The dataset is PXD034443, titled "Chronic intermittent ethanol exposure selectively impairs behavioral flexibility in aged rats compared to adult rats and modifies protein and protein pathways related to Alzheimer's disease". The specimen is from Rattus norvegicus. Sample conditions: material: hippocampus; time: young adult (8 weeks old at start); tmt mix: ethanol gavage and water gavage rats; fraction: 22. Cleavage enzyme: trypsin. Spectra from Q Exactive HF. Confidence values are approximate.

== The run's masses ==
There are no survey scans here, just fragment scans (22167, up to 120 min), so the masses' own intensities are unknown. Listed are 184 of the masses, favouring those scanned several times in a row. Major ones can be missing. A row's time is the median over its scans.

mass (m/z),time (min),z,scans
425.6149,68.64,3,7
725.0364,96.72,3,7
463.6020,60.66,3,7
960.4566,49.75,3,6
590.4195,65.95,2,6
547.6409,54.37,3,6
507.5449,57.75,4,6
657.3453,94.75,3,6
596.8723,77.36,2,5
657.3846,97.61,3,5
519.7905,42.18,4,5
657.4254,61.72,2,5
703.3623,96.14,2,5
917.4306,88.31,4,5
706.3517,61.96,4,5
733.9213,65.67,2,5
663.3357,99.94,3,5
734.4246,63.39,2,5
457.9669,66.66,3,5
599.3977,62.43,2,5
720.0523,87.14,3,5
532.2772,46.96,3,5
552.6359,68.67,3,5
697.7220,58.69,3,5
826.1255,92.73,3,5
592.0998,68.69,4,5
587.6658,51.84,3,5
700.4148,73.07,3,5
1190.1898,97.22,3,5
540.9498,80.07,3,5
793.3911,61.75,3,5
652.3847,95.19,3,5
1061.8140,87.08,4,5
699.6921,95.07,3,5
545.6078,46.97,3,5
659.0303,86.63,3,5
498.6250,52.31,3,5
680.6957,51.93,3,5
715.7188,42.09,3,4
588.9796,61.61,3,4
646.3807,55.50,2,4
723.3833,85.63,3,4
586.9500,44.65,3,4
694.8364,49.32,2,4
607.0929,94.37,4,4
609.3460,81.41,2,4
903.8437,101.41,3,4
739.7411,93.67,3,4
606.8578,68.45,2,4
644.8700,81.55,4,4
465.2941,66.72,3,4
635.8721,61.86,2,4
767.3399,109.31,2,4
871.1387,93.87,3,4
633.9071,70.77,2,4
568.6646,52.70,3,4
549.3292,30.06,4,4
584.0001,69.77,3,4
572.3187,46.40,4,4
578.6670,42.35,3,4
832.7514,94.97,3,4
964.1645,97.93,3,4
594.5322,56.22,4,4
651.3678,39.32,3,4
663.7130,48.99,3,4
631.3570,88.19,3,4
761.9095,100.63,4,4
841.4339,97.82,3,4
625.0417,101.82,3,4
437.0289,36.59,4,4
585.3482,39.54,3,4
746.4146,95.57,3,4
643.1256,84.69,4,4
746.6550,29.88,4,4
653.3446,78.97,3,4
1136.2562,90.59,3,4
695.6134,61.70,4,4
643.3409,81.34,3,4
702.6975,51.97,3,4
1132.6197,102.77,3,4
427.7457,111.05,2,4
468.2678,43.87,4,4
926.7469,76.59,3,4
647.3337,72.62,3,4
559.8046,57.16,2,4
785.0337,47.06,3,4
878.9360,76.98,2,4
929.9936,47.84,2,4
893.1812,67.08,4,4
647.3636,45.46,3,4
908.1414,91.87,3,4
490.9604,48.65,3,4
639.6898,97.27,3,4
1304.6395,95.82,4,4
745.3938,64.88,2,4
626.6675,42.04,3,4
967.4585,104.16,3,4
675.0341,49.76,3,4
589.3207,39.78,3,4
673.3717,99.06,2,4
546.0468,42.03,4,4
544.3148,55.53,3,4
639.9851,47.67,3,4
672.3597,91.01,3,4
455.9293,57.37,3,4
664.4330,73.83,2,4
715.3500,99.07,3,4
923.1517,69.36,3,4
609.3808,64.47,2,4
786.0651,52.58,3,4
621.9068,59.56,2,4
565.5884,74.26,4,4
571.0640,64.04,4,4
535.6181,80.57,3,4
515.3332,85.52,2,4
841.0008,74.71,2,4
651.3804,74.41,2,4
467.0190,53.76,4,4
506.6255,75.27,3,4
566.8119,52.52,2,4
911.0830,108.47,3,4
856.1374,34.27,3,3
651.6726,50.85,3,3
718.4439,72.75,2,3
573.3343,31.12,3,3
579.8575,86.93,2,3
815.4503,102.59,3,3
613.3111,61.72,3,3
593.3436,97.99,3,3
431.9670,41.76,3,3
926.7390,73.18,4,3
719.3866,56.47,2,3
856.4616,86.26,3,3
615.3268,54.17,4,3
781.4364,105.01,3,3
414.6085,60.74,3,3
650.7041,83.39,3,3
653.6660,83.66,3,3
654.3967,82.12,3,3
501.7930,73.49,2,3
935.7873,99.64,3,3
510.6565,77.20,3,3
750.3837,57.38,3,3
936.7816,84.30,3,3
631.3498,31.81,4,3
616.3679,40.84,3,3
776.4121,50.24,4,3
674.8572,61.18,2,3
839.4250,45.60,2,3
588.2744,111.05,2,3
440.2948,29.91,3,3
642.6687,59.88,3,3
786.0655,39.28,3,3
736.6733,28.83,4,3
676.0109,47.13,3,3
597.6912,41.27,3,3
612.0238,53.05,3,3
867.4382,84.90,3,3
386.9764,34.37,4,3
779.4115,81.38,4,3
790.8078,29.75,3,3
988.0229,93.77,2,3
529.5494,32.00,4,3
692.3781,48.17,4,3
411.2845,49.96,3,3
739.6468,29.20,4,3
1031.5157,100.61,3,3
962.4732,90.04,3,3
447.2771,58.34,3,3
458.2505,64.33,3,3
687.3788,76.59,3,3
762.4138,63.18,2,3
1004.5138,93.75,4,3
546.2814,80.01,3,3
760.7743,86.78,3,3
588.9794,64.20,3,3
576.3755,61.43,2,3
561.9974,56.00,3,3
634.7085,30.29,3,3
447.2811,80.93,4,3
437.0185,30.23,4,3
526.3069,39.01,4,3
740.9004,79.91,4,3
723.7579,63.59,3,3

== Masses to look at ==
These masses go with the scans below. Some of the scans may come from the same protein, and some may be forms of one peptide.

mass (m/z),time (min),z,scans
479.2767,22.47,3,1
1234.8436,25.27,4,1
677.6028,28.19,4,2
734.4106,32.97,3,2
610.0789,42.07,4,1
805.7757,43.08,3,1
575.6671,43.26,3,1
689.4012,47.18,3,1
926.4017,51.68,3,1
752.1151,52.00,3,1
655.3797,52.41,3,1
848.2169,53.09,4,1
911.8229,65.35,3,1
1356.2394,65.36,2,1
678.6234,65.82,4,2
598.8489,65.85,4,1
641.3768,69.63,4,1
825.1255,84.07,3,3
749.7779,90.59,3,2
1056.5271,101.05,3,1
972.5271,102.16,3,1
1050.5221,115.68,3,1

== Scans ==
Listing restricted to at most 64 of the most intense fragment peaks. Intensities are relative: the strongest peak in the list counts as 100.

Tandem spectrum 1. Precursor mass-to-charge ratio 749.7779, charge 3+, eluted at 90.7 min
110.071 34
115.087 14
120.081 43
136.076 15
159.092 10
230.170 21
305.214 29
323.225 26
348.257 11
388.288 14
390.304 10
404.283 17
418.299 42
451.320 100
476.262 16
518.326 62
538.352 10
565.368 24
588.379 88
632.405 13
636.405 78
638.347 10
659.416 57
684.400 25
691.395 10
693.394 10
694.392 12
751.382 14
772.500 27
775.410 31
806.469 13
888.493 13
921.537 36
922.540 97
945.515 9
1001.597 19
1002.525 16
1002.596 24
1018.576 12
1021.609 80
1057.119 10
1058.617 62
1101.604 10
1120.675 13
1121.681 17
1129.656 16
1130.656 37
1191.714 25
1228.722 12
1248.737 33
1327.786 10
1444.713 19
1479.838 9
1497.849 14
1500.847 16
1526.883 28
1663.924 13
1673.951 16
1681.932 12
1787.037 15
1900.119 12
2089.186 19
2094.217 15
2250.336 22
Match: [TMTpro]-IFAIGDVVAGPMLAHK[TMTpro] (near certain)
Source protein: Dihydrolipoyl dehydrogenase, mitochondrial (Dld, Q6P6R2)
Assigned peaks: y1 451.320 | y2 588.379 | b3 636.405 | y3 659.416 | imm. F 120.081 | b1 418.299 | b6 921.537 | imm. H 110.071 | intact tag 305.214 | y4 772.500 | b2 565.368 | b7-H2O 1002.596 | y13++ 806.469 | a1 390.304

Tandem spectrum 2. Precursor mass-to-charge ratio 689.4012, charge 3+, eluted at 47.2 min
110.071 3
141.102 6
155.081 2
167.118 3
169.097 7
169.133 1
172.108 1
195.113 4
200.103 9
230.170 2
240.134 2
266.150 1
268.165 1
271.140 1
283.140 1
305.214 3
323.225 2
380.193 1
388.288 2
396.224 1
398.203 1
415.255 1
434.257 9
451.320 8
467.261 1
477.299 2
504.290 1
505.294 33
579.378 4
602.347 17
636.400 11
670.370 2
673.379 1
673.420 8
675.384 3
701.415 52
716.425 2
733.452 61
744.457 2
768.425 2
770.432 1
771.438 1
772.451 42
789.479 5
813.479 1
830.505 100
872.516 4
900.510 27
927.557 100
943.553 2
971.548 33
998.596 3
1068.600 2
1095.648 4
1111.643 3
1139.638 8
Match: [TMTpro]-EAPVAQAPAPPPGQK[TMTpro] (near certain)
Source protein: Protein bassoon (Bsn, O88778)
Assigned peaks: y6 927.557 | y5 830.505 | y4 733.452 | b4 701.415 | b5 772.451 | b7 971.548 | b2 505.294 | b6 900.510 | b3 602.347 | y3 636.400 | internal AQ 200.103 | b1 434.257 | y1 451.320 | b9 1139.638 | a4 673.420 | internal AP 169.097 | internal AP-CO 141.102 | internal PP 195.113 | y8 1095.648 | y2 579.378 | a6 872.516 | internal PP-CO 167.118 | intact tag 305.214 | y7 998.596 | a9 1111.643 | a7 943.553 | a5 744.457 | internal APA 240.134 | b8 1068.600 | y4-NH3 716.425 | internal PG 155.081 | a2 477.299 | internal PVAQA 467.261 | internal PVAQ 396.224 | internal AQA 271.140 | internal AQ-CO 172.108 | internal PPGQ 380.193 | internal PAP 266.150 | y5-NH3 813.479 | internal APV 268.165 | internal PGQ 283.140

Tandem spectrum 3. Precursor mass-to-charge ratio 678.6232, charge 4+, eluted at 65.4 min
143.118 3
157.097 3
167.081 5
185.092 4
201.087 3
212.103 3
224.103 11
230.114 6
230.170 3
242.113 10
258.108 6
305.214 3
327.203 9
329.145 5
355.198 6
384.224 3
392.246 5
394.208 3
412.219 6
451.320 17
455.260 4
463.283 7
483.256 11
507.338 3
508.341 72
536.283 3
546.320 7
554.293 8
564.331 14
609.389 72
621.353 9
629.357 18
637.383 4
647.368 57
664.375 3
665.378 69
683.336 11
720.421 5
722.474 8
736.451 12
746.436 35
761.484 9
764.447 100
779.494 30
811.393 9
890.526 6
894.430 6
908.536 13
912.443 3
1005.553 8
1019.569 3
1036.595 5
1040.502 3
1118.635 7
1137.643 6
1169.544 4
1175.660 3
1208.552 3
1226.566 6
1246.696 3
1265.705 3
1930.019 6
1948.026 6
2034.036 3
Match: [TMTpro]-SATTVPSGLGAAEQTQEGLTGK[TMTpro] (near certain)
Source protein: a variant or close relative of Protein bassoon (Bsn, O88778)
Assigned peaks: b5 764.447 | y3 609.389 | y2 508.341 | b4 665.378 | b4-H2O 647.368 | b5-H2O 746.436 | y5 779.494 | y1 451.320 | b3 564.331 | y6 908.536 | a5 736.451 | internal PSGLGA 483.256 | internal PSG-H2O 224.103 | internal PSG 242.113 | y5-H2O 761.484 | y4 722.474 | b8 1005.553 | b9 1118.635 | b2 463.283 | b3-H2O 546.320 | y6-H2O 890.526 | internal QT 230.114 | y8 1137.643 | internal PSGL 355.198 | internal PSGLG 412.219 | internal EQ 258.108 | y17-H2O 1930.019 | y17 1948.026 | b1 392.246 | y7 1036.595 | internal PS-H2O 167.081 | internal AEQ 329.145 | a4 637.383 | internal PS 185.092 | internal PS-CO 157.097 | internal AE 201.087 | intact tag 305.214 | internal QT-H2O 212.103 | b11 1246.696 | y7-NH3 1019.569 | y9 1265.705 | b10 1175.660

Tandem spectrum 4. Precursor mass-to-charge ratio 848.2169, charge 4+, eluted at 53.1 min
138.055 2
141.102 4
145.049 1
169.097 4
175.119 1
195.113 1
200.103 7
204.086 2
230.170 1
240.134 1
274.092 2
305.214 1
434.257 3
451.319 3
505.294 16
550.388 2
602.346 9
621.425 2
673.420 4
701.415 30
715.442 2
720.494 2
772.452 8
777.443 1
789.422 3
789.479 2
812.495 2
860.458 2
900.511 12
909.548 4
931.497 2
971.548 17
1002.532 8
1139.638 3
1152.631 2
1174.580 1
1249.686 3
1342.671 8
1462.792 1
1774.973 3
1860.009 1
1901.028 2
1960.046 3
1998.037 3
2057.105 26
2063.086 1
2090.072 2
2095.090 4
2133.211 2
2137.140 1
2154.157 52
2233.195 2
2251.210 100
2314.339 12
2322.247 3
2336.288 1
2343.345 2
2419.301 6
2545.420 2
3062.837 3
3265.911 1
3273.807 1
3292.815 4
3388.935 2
Compared with scan 2, the neutral mass is about 1323.66 Da heavier. Shared peaks include that scan's b1, b2, b3, b4, b5, b6, b7 and b9. Shifted by that mass: that scan's y1 to 1774.973 (y17 here), y3 to 1960.046 (y19 here), y4 to 2057.105 (y20 here), y5 to 2154.157 (y21 here), y6 to 2251.210 (y22 here).
Match: [TMTpro]-EAPVAQAPAPPPGQK[TMTpro]PAGDAAAGSGSGVLGR (near certain)
Source protein: Protein bassoon (Bsn, O88778)
Assigned peaks: y22 2251.210 | y21 2154.157 | b4 701.415 | y20 2057.105 | b7 971.548 | b2 505.294 | b6 900.511 | b3 602.346 | b5 772.452 | y16 1342.671 | y12 1002.532 | internal AQ 200.103 | y24 2419.301 | internal AP 169.097 | internal PPPGQK[TMTpro] 909.548 | internal AP-CO 141.102 | a4 673.420 | b9 1139.638 | y23 2322.247 | b1 434.257 | y19 1960.046 | y17 1774.973 | y9 789.422 | y22-H2O 2233.195 | internal PPGQK[TMTpro] 812.495 | internal PGQK[TMTpro] 715.442 | y10 860.458 | y23-H2O++ 1152.631 | y11 931.497 | y1 175.119 | y21-NH3 2137.140 | y14 1174.580 | internal PP 195.113 | intact tag 305.214 | internal APA 240.134

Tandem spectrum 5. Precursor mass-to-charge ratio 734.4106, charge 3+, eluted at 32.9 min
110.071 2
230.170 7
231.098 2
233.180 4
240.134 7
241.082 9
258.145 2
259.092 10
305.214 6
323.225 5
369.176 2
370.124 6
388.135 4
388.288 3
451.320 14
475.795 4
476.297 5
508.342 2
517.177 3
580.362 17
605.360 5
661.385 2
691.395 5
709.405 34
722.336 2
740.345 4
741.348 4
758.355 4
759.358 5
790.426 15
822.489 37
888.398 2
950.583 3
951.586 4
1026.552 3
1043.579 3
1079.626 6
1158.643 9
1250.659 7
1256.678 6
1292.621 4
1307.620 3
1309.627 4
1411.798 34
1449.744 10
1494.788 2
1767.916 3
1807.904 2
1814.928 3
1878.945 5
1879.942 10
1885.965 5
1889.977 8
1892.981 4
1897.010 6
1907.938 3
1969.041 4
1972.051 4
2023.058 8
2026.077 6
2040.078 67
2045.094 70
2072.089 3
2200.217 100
Match: [TMTpro]-PSTAEPRPPAGEAQGK[TMTpro] (very likely)
Source protein: Protein bassoon (Bsn, O88778)
Assigned peaks: y11 1411.798 | b5 790.426 | y1 451.320 | y9 1158.643 | intact tag 305.214 | b7 1043.579 | b7-NH3 1026.552 | b12 1494.788 | b4 661.385 | y2 508.342

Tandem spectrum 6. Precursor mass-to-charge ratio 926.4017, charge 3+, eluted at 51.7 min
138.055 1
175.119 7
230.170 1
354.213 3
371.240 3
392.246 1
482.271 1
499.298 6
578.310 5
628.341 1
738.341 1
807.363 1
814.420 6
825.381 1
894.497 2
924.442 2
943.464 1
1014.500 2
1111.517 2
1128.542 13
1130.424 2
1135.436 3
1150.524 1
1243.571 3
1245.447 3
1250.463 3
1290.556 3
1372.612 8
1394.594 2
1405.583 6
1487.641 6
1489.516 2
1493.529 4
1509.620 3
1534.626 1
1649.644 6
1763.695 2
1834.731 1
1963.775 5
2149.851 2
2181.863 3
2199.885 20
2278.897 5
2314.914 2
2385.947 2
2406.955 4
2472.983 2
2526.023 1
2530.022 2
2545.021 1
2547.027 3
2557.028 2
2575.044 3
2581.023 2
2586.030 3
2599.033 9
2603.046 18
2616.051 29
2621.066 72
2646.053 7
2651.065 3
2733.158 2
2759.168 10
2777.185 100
Match: [TMTpro]-SADC[Carbamidomethyl]SVQTDDEDNAEWEQPVR with a sodium ion in place of a proton (+21.982 Da); the site is not settled (very likely)
Source protein: Protein bassoon (Bsn, O88778)
Assigned peaks: prec 2777.185 | y18 2199.885 | y9 1128.542 | y11 1372.612 | y1 175.119 | y6 814.420 | b12 1649.644 | b10 1405.583 | y4 499.298 | y12 1487.641 | b17 2278.897 | b15 1963.775 | b3 578.310 | b18 2406.955 | b9 1290.556 | y3 371.240 | y18-H2O 2181.863 | y3-NH3 354.213 | b20-NH3 2586.030 | y10 1243.571 | y20 2385.947 | b13 1763.695 | y8 1014.500 | b6 924.442 | y9-NH3 1111.517 | b16 2149.851 | y19 2314.914 | b14 1834.731 | y7 943.464 | b4 738.341 | b11 1534.626 | y4-NH3 482.271 | b5-H2O 807.363 | b1 392.246 | y5 628.341

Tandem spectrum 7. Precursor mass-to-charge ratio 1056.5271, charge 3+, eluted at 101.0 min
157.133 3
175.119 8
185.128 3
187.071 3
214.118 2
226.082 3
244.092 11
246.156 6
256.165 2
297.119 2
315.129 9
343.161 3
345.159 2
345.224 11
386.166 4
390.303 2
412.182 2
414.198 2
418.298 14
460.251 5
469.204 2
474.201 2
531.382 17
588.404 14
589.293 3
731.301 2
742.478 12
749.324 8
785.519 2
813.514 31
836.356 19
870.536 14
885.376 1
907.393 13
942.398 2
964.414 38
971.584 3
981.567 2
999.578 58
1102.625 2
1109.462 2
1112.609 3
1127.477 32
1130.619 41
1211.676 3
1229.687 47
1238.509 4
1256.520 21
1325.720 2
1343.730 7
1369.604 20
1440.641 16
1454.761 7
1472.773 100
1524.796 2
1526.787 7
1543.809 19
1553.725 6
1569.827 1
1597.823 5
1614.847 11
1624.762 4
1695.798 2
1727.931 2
Match: [TMTpro]-ILGPGAGEMVNEAALALEYGASC[Carbamidomethyl]EDVAR (near certain)
Source protein: Dihydrolipoyl dehydrogenase, mitochondrial (Dld, Q6P6R2)
Assigned peaks: b12 1472.773 | b8 999.578 | b10 1229.687 | b9 1130.619 | y9 964.414 | y10 1127.477 | b6 813.514 | y11 1256.520 | y12 1369.604 | y7 836.356 | b13 1543.809 | b2 531.382 | y13 1440.641 | b7 870.536 | b3 588.404 | b1 418.298 | y8 907.393 | b5 742.478 | b14 1614.847 | y3 345.224 | internal NE 244.092 | internal NEA 315.129 | y1 175.119 | y6 749.324 | b12-H2O 1454.761 | b13-NH3 1526.787 | b11 1343.730 | y2 246.156 | y14 1553.725 | y4 460.251 | b14-NH3 1597.823 | internal NEAA 386.166 | y15 1624.762 | y11-H2O 1238.509 | b10-H2O 1211.676 | internal VNE 343.161 | a8 971.584 | internal AL 185.128 | internal GE 187.071 | y5 589.293 | b9-H2O 1112.609 | internal NE-H2O 226.082 | internal AL-CO 157.133 | internal PGAGE 412.182 | b15 1727.931 | internal AAL 256.165 | y9-NH3++ 474.201 | internal NEA-H2O 297.119 | a1 390.303 | internal MVN 345.159 | a9 1102.625 | internal VN 214.118 | y16 1695.798 | y10-H2O 1109.462 | b11-H2O 1325.720 | internal VNEA 414.198 | a6 785.519 | b8-H2O 981.567

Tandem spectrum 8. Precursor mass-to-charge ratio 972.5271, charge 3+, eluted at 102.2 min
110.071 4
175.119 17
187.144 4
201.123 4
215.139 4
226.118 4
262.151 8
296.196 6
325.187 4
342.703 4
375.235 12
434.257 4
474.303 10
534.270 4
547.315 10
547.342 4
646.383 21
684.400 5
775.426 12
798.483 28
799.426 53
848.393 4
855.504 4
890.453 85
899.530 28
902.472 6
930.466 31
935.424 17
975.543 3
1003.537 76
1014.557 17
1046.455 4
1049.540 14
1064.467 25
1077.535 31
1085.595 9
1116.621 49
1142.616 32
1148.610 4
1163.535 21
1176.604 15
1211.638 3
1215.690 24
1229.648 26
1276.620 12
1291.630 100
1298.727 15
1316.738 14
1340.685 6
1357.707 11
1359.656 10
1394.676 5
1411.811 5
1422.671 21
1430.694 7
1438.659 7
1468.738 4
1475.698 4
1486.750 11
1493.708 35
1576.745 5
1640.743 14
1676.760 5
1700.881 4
Match: [TMTpro]-NQVEDLLVTLEQSGADTPQVVLSR (near certain)
Source protein: Nicastrin (Ncstn, Q8CGU6)
Assigned peaks: b5 890.453 | b6 1003.537 | b7 1116.621 | y11 1142.616 | y7 798.483 | y8 899.530 | y12 1229.648 | b8 1215.690 | b3 646.383 | y1 175.119 | y9 1014.557 | b9-H2O 1298.727 | b9 1316.738 | b4 775.426 | y3 375.235 | y14 1486.750 | y13 1357.707 | b2 547.315 | y4 474.303 | y10 1085.595 | y2 262.151 | y13-NH3 1340.685 | y6-NH3 684.400 | b10-H2O 1411.811 | internal PQ 226.118 | internal TL 215.139 | internal TL-CO 187.144 | y6-NH3++ 342.703 | y14-H2O 1468.738 | internal PQV 325.187 | y16 1700.881 | internal VT 201.123 | a6 975.543 | y12-H2O 1211.638
Likely co-fragmented peptide: [TMTpro]-ELHDMFVDM[Oxidation]AMLVESQGEMIDR, 3+, precursor 972.79. Ions: y4 534.270 | b2 547.342 | b4 799.426 | y7 848.393 | b5 930.466 | y8 935.424 | y9 1064.467 | b6 1077.535 | y10 1163.535 | b7 1176.604 | y11 1276.620 | b8 1291.630 | b9 1438.659 | b11 1640.743

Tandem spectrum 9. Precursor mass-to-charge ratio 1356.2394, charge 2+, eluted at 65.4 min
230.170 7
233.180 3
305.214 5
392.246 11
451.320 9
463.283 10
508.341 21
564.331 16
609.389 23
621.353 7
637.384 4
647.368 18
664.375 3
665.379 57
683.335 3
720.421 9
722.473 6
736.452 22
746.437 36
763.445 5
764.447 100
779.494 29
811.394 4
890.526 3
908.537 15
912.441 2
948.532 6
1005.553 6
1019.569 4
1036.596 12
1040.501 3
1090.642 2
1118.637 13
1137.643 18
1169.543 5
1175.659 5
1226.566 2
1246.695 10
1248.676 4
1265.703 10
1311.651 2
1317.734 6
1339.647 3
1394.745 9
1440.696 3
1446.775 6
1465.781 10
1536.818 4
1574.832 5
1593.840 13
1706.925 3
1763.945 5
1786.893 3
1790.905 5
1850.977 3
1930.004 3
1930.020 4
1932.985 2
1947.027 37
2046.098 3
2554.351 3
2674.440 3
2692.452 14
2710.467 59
The same neutral mass as scan 3, in a different charge state and at about the same time. Shared peaks include that scan's y2, y3, y4, y5, y6, y7, y8 and y9.
Match: [TMTpro]-SATTVPSGLGAAEQTQEGLTGK[TMTpro] (near certain)
Source protein: a variant or close relative of Protein bassoon (Bsn, O88778)
Assigned peaks: b5 764.447 | b4 665.379 | b5-H2O 746.437 | y5 779.494 | y3 609.389 | a5 736.452 | y2 508.341 | y8 1137.643 | b4-H2O 647.368 | b3 564.331 | y6 908.537 | y13 1593.840 | b9 1118.637 | y7 1036.596 | b1 392.246 | y9 1265.703 | b2 463.283 | y11 1465.781 | b11 1246.695 | y10 1394.745 | y1 451.320 | y4 722.473 | b7 948.532 | b13 1446.775 | b8 1005.553 | b12 1317.734 | intact tag 305.214 | y15 1763.945 | b10 1175.659 | b14 1574.832 | y17-H2O 1930.020 | a4 637.384 | y7-NH3 1019.569 | y12 1536.818 | y9-NH3 1248.676 | y6-H2O 890.526 | y16 1850.977 | y14 1706.925 | b17 1932.985 | a9 1090.642

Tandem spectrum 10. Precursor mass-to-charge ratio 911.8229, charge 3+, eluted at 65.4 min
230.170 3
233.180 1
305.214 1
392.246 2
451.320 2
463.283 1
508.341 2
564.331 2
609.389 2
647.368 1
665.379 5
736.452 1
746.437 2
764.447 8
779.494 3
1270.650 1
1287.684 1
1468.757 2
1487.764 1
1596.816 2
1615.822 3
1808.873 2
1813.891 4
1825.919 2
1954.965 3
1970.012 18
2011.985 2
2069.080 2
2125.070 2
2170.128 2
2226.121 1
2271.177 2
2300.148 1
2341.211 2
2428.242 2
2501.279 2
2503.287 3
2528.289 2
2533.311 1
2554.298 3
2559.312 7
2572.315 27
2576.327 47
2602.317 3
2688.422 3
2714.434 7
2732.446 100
Relative to scan 9, the neutral mass is about 21.98 Da heavier. Shared peaks include that scan's b2, b3, b4, b5, y1, y2, y3 and y5. Moved by the same mass: that scan's b13 to 1468.757, b14 to 1596.816, b17 to 1954.965, y11 to 1487.764, y13 to 1615.822.
Match: [TMTpro]-SATTVPSGLGAAEQTQEGLTGK[TMTpro] + a sodium ion in place of a proton (+21.982 Da) (site open) (very likely)
Source protein: a variant or close relative of Protein bassoon (Bsn, O88778)
Assigned peaks: y17 1970.012 | b5 764.447 | b4 665.379 | b17 1954.965 | y5 779.494 | y13 1615.822 | b5-H2O 746.437 | y3 609.389 | y20 2271.177 | b18 2011.985 | y19 2170.128 | y18 2069.080 | b1 392.246 | y2 508.341 | b3 564.331 | b19 2125.070 | b16 1825.919 | b14 1596.816 | y1 451.320 | b13 1468.757 | b2 463.283 | intact tag 305.214 | b20 2226.121 | y11 1487.764 | b4-H2O 647.368 | a5 736.452

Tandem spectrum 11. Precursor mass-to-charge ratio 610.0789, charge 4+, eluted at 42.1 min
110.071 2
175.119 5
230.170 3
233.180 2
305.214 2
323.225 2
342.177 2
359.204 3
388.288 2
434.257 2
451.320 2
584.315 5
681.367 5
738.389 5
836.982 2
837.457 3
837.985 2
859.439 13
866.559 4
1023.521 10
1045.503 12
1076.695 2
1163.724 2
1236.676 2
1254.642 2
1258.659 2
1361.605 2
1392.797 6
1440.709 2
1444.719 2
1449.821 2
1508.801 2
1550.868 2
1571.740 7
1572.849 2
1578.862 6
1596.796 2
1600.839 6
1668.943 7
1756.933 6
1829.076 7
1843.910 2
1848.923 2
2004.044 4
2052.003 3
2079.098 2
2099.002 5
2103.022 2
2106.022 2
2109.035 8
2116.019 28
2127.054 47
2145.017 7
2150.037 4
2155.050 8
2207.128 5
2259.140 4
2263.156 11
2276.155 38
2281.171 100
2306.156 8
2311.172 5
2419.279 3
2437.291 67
Match: [TMTpro]-EK[TMTpro]PLSGGDGEVGPPQPSR with a sodium ion in place of a proton (+21.982 Da) (unlocalised) (very likely)
Source protein: Protein bassoon (Bsn, O88778)
Assigned peaks: prec 2437.291 | y10 1045.503 | y16 1571.740 | b10 1600.839 | b12 1756.933 | b8 1392.797 | y5 584.315 | y6 681.367 | y7 738.389 | y1 175.119 | y17 2004.044 | b2 866.559 | y8 837.457 | y3 359.204 | b4 1076.695 | b1 434.257 | b9 1449.821 | y14 1361.605 | intact tag 305.214 | a10 1572.849 | y3-NH3 342.177 | b5 1163.724 | b15 2079.098

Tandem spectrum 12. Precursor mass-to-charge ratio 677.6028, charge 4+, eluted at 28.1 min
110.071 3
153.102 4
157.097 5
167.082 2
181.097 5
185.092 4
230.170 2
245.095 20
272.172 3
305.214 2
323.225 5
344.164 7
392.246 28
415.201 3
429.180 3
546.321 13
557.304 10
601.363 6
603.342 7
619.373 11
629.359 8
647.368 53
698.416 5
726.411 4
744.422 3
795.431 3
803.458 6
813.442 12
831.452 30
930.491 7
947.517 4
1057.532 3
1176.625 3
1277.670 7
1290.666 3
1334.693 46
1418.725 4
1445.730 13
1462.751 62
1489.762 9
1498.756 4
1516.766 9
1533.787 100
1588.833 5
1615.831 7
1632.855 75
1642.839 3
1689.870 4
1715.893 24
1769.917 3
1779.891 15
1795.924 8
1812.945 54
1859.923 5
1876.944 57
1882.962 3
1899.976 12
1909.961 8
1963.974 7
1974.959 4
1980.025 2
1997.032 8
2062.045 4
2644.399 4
Match: [TMTpro]-SPGTPSPM[Oxidation]VAQGTQTPHRPSTPR (near certain)
Source protein: a variant or close relative of Protein bassoon (Bsn, O88778)
Assigned peaks: y14 1533.787 | y15 1632.855 | y13 1462.751 | y17 1876.944 | y17-CH4SO 1812.945 | b4 647.368 | y12 1334.693 | b6 831.452 | b1 392.246 | y16-CH4SO 1715.893 | internal PM[Oxidation] 245.095 | y16 1779.891 | y13-NH3 1445.730 | b3 546.321 | y18-CH4SO 1899.976 | b6-H2O 813.442 | a4 619.373 | y5 557.304 | y14-NH3 1516.766 | b4-H2O 629.359 | y19-CH4SO 1997.032 | y11 1277.670 | y15-NH3 1615.831 | internal PM[Oxidation]V 344.164 | y8-NH3 930.491 | y18 1963.974 | a6 803.458 | internal PS-CO 157.097 | y17-NH3 1859.923 | b5-H2O 726.411 | internal PS 185.092 | y8 947.517 | b5 744.422 | imm. H 110.071 | internal PM[Oxidation]VA 415.201 | y10 1176.625 | b8-H2O 1057.532 | y2 272.172 | internal PSPM[Oxidation] 429.180 | internal PS-H2O 167.082 | intact tag 305.214

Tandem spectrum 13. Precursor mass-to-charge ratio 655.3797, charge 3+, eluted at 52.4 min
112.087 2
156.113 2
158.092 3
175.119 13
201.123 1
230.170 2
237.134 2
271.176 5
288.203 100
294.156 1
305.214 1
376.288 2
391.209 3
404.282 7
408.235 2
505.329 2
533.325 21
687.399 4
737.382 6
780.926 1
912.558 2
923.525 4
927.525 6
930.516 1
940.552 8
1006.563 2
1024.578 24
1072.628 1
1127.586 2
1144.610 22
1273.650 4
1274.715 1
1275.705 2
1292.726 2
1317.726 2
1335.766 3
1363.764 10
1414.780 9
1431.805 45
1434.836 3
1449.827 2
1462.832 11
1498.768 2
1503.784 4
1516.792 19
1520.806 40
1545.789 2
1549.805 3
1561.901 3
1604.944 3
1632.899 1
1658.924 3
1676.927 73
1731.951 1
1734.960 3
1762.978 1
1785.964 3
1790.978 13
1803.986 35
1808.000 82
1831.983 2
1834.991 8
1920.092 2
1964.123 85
Match: [TMTpro]-VEPGPRPPGTAVVDLR (near certain)
Source protein: Protein bassoon (Bsn, O88778)
Assigned peaks: y2 288.203 | prec 1964.123 | b14 1676.927 | y14 1431.805 | y10 1024.578 | b2 533.325 | y1 175.119 | b12 1462.832 | b11 1363.764 | y14-NH3 1414.780 | b6 940.552 | b1 404.282 | y9 927.525 | y2-NH3 271.176 | b6-NH3 923.525 | b4 687.399 | a12 1434.836 | b14-H2O 1658.924 | b13 1561.901 | a11 1335.766 | y1-NH3 158.092 | a2 505.329 | a1 376.288 | b10 1292.726 | internal PGPR 408.235 | y10-H2O 1006.563 | a6 912.558 | y13-NH3 1317.726 | b10-NH3 1275.705 | imm. R-NH3 112.087 | intact tag 305.214 | y15++ 780.926 | b10-H2O 1274.715

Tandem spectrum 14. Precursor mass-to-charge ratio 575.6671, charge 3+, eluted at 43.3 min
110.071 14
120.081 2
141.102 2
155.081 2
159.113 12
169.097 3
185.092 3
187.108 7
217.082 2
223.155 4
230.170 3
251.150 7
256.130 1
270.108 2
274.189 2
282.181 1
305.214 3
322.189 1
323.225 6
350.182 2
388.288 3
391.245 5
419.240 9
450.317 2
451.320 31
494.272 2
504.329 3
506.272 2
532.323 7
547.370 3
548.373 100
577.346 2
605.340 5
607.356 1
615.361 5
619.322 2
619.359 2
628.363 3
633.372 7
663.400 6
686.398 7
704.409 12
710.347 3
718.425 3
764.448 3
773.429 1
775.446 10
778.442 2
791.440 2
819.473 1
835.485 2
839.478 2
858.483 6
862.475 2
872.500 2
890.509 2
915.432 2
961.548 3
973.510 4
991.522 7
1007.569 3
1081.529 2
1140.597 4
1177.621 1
Match: VSPAIHITAATDPK[TMTpro] (near certain)
Source protein: Protein bassoon (Bsn, O88778)
Assigned peaks: y2 548.373 | y1 451.320 | imm. H 110.071 | a2 159.113 | internal PAIH 419.240 | b2 187.108 | internal PAIHIT 633.372 | internal PAIHI 532.323 | internal IH 251.150 | y3 663.400 | b6 605.340 | internal IH-CO 223.155 | intact tag 305.214 | b2-H2O 169.097 | y7 1007.569 | b7 718.425 | internal SP 185.092 | y4 764.448 | b10 961.548 | internal TD 217.082 | b9 890.509 | b9-H2O 872.500 | a6 577.346 | y5 835.485 | internal AIH 322.189 | b8 819.473 | internal PAI 282.181 | internal SPA 256.130 | b12 1177.621

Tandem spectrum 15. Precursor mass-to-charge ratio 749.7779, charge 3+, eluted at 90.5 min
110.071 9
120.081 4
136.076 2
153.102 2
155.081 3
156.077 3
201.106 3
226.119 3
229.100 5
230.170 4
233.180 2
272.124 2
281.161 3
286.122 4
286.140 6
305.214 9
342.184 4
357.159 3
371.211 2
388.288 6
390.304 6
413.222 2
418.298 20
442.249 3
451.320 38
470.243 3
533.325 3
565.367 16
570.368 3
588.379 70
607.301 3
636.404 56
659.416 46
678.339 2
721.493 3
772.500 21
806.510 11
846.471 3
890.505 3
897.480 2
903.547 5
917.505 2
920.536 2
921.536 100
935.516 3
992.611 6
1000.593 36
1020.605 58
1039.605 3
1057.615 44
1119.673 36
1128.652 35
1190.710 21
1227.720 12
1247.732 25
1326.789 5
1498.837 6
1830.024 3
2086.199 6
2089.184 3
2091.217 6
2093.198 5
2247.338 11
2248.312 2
The same precursor as scan 1 and at about the same time. Shared peaks include that scan's b1, b2, b3, b6, y1, y2, y3 and y4.
Match: [TMTpro]-IFAIGDVVAGPMLAHK[TMTpro] (near certain)
Source protein: Dihydrolipoyl dehydrogenase, mitochondrial (Dld, Q6P6R2)
Assigned peaks: b6 921.536 | y2 588.379 | b7 1020.605 | b3 636.404 | y3 659.416 | y7 1057.615 | y1 451.320 | y6 1000.593 | b8 1119.673 | y8 1128.652 | b10 1247.732 | y4 772.500 | b9 1190.710 | b1 418.298 | b2 565.367 | y9 1227.720 | b5 806.510 | imm. H 110.071 | intact tag 305.214 | internal IGD 286.140 | a7 992.611 | a1 390.304 | y12 1498.837 | y10 1326.789 | internal PM 229.100 | y5 903.547 | imm. F 120.081 | internal GPM 286.122 | internal PML 342.184 | internal GP 155.081 | internal AGP 226.119 | y2-H2O 570.368 | internal PM-CO 201.106 | y15 1830.024 | internal AGPM 357.159 | internal PMLA 413.222 | internal GDV 272.124

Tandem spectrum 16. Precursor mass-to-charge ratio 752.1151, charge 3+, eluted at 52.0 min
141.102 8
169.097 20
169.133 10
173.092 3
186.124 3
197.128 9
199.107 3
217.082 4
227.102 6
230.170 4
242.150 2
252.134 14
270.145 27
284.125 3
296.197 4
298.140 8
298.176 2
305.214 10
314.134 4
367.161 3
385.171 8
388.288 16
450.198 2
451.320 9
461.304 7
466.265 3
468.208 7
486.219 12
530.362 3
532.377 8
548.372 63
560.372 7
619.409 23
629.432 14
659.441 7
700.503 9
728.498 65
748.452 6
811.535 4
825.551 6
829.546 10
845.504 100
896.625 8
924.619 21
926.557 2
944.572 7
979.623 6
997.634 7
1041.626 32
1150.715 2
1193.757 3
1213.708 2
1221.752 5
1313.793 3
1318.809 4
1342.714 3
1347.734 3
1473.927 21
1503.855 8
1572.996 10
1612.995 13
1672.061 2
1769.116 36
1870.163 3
Match: TDPATPVVK[TMTpro]PVPEAPK[TMTpro] (near certain)
Source protein: Protein bassoon (Bsn, O88778)
Assigned peaks: y5 845.504 | internal PVVK[TMTpro] 728.498 | y2 548.372 | y11 1769.116 | y7 1041.626 | internal PAT 270.145 | y3 619.409 | y8 1473.927 | internal PVVK[TMTpro]PV 924.619 | internal PA 169.097 | internal PAT-H2O 252.134 | internal VK[TMTpro]P 629.432 | b5 486.219 | intact tag 305.214 | y9 1572.996 | internal PV-CO 169.133 | internal PV 197.128 | y1 451.320 | internal PA-CO 141.102 | b4 385.171 | internal VK[TMTpro] 532.377 | internal PEA 298.140 | y6 944.572 | b5-H2O 468.208 | internal PE 227.102 | y4 748.452 | internal PVVK[TMTpro]P 825.551 | b3 314.134 | b2 217.082 | internal PVV 296.197 | y12 1870.163 | b4-H2O 367.161 | internal TP 199.107 | internal DPA 284.125 | y2-H2O 530.362 | internal AT 173.092 | internal PATPV 466.265 | y10 1672.061 | b9 1213.708 | internal TPV 298.176 | y6-H2O 926.557

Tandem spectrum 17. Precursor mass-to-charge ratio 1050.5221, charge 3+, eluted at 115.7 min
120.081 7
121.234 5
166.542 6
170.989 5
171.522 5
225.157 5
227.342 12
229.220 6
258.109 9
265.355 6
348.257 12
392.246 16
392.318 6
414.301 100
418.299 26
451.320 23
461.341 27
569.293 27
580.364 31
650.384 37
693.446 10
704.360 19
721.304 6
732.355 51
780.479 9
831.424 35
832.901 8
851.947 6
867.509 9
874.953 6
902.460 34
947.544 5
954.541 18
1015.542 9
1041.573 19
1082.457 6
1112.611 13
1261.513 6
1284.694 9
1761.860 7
Match: [TMTpro]-LC[Trioxidation]YVALDFEQEMATAASSSSLEK[TMTpro] (very likely)
Source protein: Actin, cytoplasmic 2 (Actg1, P63259) (or a close relative)
Assigned peaks: b3 732.355 | b4 831.424 | b5 902.460 | y2 580.364 | b2 569.293 | b1 418.299 | y1 451.320 | a3 704.360 | y7 1041.573 | y6 954.541 | y8 1112.611 | y3 693.446 | internal EQ 258.109 | y10 1284.694 | y4 780.479 | y5 867.509 | b6 1015.542 | imm. F 120.081

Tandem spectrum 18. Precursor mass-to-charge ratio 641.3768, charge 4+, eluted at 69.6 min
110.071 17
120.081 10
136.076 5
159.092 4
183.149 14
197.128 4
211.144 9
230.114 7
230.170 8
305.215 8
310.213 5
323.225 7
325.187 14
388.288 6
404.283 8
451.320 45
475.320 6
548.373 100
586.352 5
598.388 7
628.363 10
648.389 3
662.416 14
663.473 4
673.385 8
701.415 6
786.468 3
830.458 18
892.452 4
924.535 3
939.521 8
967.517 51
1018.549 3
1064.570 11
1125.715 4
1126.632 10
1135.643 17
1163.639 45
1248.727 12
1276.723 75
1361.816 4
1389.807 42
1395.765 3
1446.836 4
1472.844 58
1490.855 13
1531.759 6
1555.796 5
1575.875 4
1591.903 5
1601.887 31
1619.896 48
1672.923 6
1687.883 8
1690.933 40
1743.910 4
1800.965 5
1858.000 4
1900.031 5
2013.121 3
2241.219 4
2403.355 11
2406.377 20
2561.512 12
Match: [TMTpro]-VAPEEHPVLLTEAPLNPK[TMTpro] (near certain)
Source protein: Actin, cytoplasmic 2 (Actg1, P63259) (or a close relative)
Assigned peaks: y2 548.373 | b9 1276.723 | b11-H2O 1472.844 | b6 967.517 | b12 1619.896 | y1 451.320 | b8 1163.639 | b10 1389.807 | b13 1690.933 | b12-H2O 1601.887 | b5 830.458 | imm. H 110.071 | a8 1135.643 | internal PLN 325.187 | internal PL-CO 183.149 | y3 662.416 | b11 1490.855 | a9 1248.727 | b7 1064.570 | internal PL 211.144 | intact tag 305.215 | b1 404.283 | a6 939.521 | b4 701.415 | b2 475.320 | b13-H2O 1672.923 | a12 1591.903 | internal PVL 310.213 | internal PV 197.128 | a10 1361.816

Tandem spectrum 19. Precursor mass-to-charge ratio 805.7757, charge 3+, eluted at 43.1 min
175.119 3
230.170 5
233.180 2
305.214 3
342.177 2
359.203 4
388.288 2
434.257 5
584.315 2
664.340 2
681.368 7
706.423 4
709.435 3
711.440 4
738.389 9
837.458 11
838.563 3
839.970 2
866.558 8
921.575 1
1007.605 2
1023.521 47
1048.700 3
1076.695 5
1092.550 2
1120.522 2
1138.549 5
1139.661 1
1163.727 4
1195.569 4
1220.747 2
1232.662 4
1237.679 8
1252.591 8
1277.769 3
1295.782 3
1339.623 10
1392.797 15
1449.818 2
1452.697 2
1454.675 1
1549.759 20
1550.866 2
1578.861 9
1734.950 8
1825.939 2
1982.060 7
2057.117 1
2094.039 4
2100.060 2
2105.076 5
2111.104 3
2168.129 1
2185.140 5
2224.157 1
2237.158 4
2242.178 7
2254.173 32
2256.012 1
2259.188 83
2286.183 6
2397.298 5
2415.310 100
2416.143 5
Compared with scan 11, this peptide measures about 21.98 Da lighter. Shared peaks include scan 11's b8, b9, y1, y3, y5, y6, y7 and y8. Shifted by that mass: that scan's b10 to 1578.861, b12 to 1734.950, b15 to 2057.117, y10 to 1023.521, y14 to 1339.623.
Match: [TMTpro]-EK[TMTpro]PLSGGDGEVGPPQPSR (near certain)
Source protein: Protein bassoon (Bsn, O88778)
Assigned peaks: prec 2415.310 | y10 1023.521 | y16 1549.759 | b8 1392.797 | y8 837.458 | y14 1339.623 | y7 738.389 | b10 1578.861 | b12 1734.950 | b2 866.558 | y13 1252.591 | y6 681.368 | y17 1982.060 | b4 1076.695 | b1 434.257 | y11 1138.549 | y3 359.203 | b5 1163.727 | y12 1195.569 | intact tag 305.214 | a4 1048.700 | a2 838.563 | y1 175.119 | b7 1277.769 | y3-NH3 342.177 | a10 1550.866 | y15 1452.697 | y6-NH3 664.340 | b6 1220.747 | y5 584.315 | b9 1449.818 | b15 2057.117 | b17-NH3 2224.157

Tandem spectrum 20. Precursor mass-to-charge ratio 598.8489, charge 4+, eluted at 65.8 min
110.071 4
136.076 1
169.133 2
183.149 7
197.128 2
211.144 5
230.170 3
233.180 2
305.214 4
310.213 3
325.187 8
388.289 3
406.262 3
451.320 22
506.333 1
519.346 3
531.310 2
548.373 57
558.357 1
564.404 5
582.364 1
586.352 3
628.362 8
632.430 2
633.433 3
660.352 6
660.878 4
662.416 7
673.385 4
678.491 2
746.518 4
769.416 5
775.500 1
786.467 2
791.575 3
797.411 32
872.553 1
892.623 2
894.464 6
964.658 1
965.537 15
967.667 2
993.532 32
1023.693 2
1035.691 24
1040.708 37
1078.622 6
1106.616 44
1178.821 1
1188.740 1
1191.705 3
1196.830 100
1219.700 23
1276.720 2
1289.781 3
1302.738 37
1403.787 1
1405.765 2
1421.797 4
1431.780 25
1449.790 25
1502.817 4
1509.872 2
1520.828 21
Relative to scan 18, the neutral mass is about 170.11 Da lighter. The peaks in common include scan 18's y1, y2 and y3. Shifted by that mass: that scan's b4 to 531.310 (b2 here), b5 to 660.352 (b3 here), b6 to 797.411 (b4 here), b7 to 894.464 (b5 here), b8 to 993.532 (b6 here).
Match: [TMTpro]-PEEHPVLLTEAPLNPK[TMTpro] (near certain)
Source protein: Actin, cytoplasmic 2 (Actg1, P63259) (or a close relative)
Assigned peaks: y2 548.373 | b7 1106.616 | b9-H2O 1302.738 | b4 797.411 | b6 993.532 | b10 1449.790 | b10-H2O 1431.780 | b8 1219.700 | y1 451.320 | b11 1520.828 | a6 965.537 | internal PLN 325.187 | internal PL-CO 183.149 | y3 662.416 | b3 660.352 | b5 894.464 | a7 1078.622 | a4 769.416 | internal PL 211.144 | b11-H2O 1502.817 | a10 1421.797 | intact tag 305.214 | imm. H 110.071 | b9++ 660.878 | internal PVL 310.213 | a8 1191.705 | b2 531.310 | internal PV-CO 169.133 | internal PV 197.128 | y4 775.500 | y5 872.553

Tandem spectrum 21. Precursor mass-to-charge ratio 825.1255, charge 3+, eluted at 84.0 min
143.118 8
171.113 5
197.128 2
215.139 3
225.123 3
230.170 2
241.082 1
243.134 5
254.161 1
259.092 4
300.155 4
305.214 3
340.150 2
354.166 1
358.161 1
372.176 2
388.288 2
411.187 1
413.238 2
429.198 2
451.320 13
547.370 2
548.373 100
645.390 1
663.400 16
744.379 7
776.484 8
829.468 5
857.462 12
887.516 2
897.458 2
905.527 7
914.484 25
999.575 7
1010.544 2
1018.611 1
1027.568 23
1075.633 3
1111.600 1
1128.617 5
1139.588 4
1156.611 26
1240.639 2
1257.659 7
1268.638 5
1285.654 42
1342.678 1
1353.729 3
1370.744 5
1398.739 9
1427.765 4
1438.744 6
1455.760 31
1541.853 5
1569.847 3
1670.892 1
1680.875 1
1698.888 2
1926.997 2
Match: RPFTQNLGLEELGIELDPK[TMTpro] (near certain)
Source protein: Dihydrolipoyl dehydrogenase, mitochondrial (Dld, Q6P6R2)
Assigned peaks: y2 548.373 | b11 1285.654 | b13 1455.760 | b10 1156.611 | b8 914.484 | b9 1027.568 | y3 663.400 | y1 451.320 | b7 857.462 | b12 1398.739 | y4 776.484 | internal LG-CO 143.118 | y5 905.527 | a9 999.575 | a11 1257.659 | b6 744.379 | b13-NH3 1438.744 | b11-NH3 1268.638 | a12 1370.744 | a7 829.468 | a10 1128.617 | internal LG 171.113 | internal LE 243.134 | internal GLE 300.155 | internal EE 259.092 | a13 1427.765 | b10-NH3 1139.588 | y7 1075.633 | internal LE-CO 215.139 | internal LE-H2O 225.123 | intact tag 305.214 | b8-NH3 897.458 | b9-NH3 1010.544 | y5-H2O 887.516 | internal LEE 372.176 | internal GLEE 429.198 | internal LGLE 413.238 | internal ELD-H2O 340.150 | b2 254.161 | y3-H2O 645.390 | internal EE-H2O 241.082 | internal LEE-H2O 354.166 | y6 1018.611 | internal ELD 358.161

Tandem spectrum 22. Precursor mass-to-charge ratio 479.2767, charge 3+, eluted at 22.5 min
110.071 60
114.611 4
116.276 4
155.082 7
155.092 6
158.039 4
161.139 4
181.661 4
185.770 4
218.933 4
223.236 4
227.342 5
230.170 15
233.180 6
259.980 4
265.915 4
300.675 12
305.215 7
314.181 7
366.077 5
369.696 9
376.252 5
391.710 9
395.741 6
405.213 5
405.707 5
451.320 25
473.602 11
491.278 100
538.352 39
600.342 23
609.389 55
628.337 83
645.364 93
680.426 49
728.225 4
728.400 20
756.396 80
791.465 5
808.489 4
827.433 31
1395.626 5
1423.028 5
Match: [TMTpro]-ADHQAASK[TMTpro] (near certain)
Source protein: Protein bassoon (Bsn, O88778)
Assigned peaks: b2 491.278 | b3 628.337 | b4 756.396 | imm. H 110.071 | y3 609.389 | y4 680.426 | y2 538.352 | b5 827.433 | y1 451.320 | a3 600.342 | a4 728.400 | prec-NH3+++ 473.602 | b4-H2O++ 369.696 | intact tag 305.215 | y5-H2O++ 395.741 | b5-NH3++ 405.707 | y5-NH3 791.465 | b5-H2O++ 405.213 | b1 376.252 | y5 808.489

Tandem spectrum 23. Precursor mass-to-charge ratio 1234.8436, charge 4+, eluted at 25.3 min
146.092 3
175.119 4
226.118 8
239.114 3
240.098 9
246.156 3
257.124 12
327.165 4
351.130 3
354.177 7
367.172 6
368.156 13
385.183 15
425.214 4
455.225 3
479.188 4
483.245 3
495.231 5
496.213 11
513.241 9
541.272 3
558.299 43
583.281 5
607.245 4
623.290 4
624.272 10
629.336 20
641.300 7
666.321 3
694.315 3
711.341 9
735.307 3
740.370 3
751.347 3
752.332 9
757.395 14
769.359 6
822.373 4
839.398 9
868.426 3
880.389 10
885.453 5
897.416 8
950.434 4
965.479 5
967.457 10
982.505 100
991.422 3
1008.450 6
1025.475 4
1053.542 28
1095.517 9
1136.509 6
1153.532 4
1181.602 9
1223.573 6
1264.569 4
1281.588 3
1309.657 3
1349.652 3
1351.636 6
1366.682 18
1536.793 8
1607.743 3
Match: [TMTpro]-QPQT[Phospho]QQQQQQQQQQQQQQQQQQQQGLGQQAPQQAPSQAR (toss-up)
Source protein: a variant or close relative of Protein bassoon (Bsn, O88778), if the peptide is right
Assigned peaks: y9 982.505 | y5 558.299 | y10 1053.542 | y6 629.336 | y13 1366.682 | internal QQQ 385.183 | y7 757.395 | internal QQ 257.124 | b5 967.457 | internal QQQQ 513.241 | b4 839.398 | y11 1181.602 | b6 1095.517 | y15 1536.793 | internal PQ 226.118 | internal PQQ 354.177 | b7 1223.573 | b8 1351.636 | y8 885.453 | y9-NH3 965.479 | b5-NH3 950.434 | internal QQAP 425.214 | y1 175.119 | b4-NH3 822.373 | y2 246.156 | y9-NH3++ 483.245 | y12 1309.657 | y7-NH3 740.370 | y5-NH3 541.272 | b10 1607.743 | y8-NH3 868.426 | y13-NH3 1349.652

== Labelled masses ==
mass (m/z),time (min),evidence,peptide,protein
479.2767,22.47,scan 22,[TMTpro]-ADHQAASK[TMTpro],Bsn
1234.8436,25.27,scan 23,[TMTpro]-QPQT[Phospho]QQQQQQQQQQQQQQQQQQQQGLGQQAPQQAPSQAR (only a guess),"a variant or close relative of Bsn, if the peptide is right"
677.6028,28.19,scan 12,[TMTpro]-SPGTPSPM[Oxidation]VAQGTQTPHRPSTPR,a variant or close relative of Bsn
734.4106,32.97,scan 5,[TMTpro]-PSTAEPRPPAGEAQGK[TMTpro],Bsn
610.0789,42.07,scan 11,[TMTpro]-EK[TMTpro]PLSGGDGEVGPPQPSR with a sodium ion in place of a proton (+21.982 Da); the site is not settled,Bsn
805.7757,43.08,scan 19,[TMTpro]-EK[TMTpro]PLSGGDGEVGPPQPSR,Bsn
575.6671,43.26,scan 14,VSPAIHITAATDPK[TMTpro],Bsn
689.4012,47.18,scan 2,[TMTpro]-EAPVAQAPAPPPGQK[TMTpro],Bsn
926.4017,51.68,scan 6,"[TMTpro]-SADC[Carbamidomethyl]SVQTDDEDNAEWEQPVR plus a sodium ion in place of a proton (+21.982 Da), site not determined",Bsn
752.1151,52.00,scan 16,TDPATPVVK[TMTpro]PVPEAPK[TMTpro],Bsn
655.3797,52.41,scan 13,[TMTpro]-VEPGPRPPGTAVVDLR,Bsn
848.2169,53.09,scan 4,[TMTpro]-EAPVAQAPAPPPGQK[TMTpro]PAGDAAAGSGSGVLGR,Bsn
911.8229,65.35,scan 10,"[TMTpro]-SATTVPSGLGAAEQTQEGLTGK[TMTpro], carrying a sodium ion in place of a proton (+21.982 Da) at an undetermined site",a variant or close relative of Bsn
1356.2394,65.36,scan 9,[TMTpro]-SATTVPSGLGAAEQTQEGLTGK[TMTpro],a variant or close relative of Bsn
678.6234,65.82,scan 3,[TMTpro]-SATTVPSGLGAAEQTQEGLTGK[TMTpro],a variant or close relative of Bsn
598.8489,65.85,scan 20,[TMTpro]-PEEHPVLLTEAPLNPK[TMTpro],Actg1 (or a close relative)
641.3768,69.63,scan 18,[TMTpro]-VAPEEHPVLLTEAPLNPK[TMTpro],Actg1 (or a close relative)
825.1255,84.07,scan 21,RPFTQNLGLEELGIELDPK[TMTpro],Dld
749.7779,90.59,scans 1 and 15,[TMTpro]-IFAIGDVVAGPMLAHK[TMTpro],Dld
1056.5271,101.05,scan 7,[TMTpro]-ILGPGAGEMVNEAALALEYGASC[Carbamidomethyl]EDVAR,Dld
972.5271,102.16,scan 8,[TMTpro]-NQVEDLLVTLEQSGADTPQVVLSR,Ncstn
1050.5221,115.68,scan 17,[TMTpro]-LC[Trioxidation]YVALDFEQEMATAASSSSLEK[TMTpro],Actg1 (or a close relative)

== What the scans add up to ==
- Scans 1, 7, 15 and 21: 3 peptides of Dihydrolipoyl dehydrogenase, mitochondrial (Dld, Q6P6R2). These scans cover residues 316-334, 350-365 and 455-482 of its 509 residues.
- Scans 2, 3, 4, 5, 6, 9, 10, 11, 12, 13, 14, 16, 19 and 22: 11 peptides of Protein bassoon (Bsn, O88778) or of its close relatives. Scan 23 may belong here too.
- Scans 17, 18 and 20: 3 peptides of Actin, cytoplasmic 2 (Actg1, P63259). These scans cover residues 96-113 and 216-238 of its 375 residues. Each could also come from a close relative.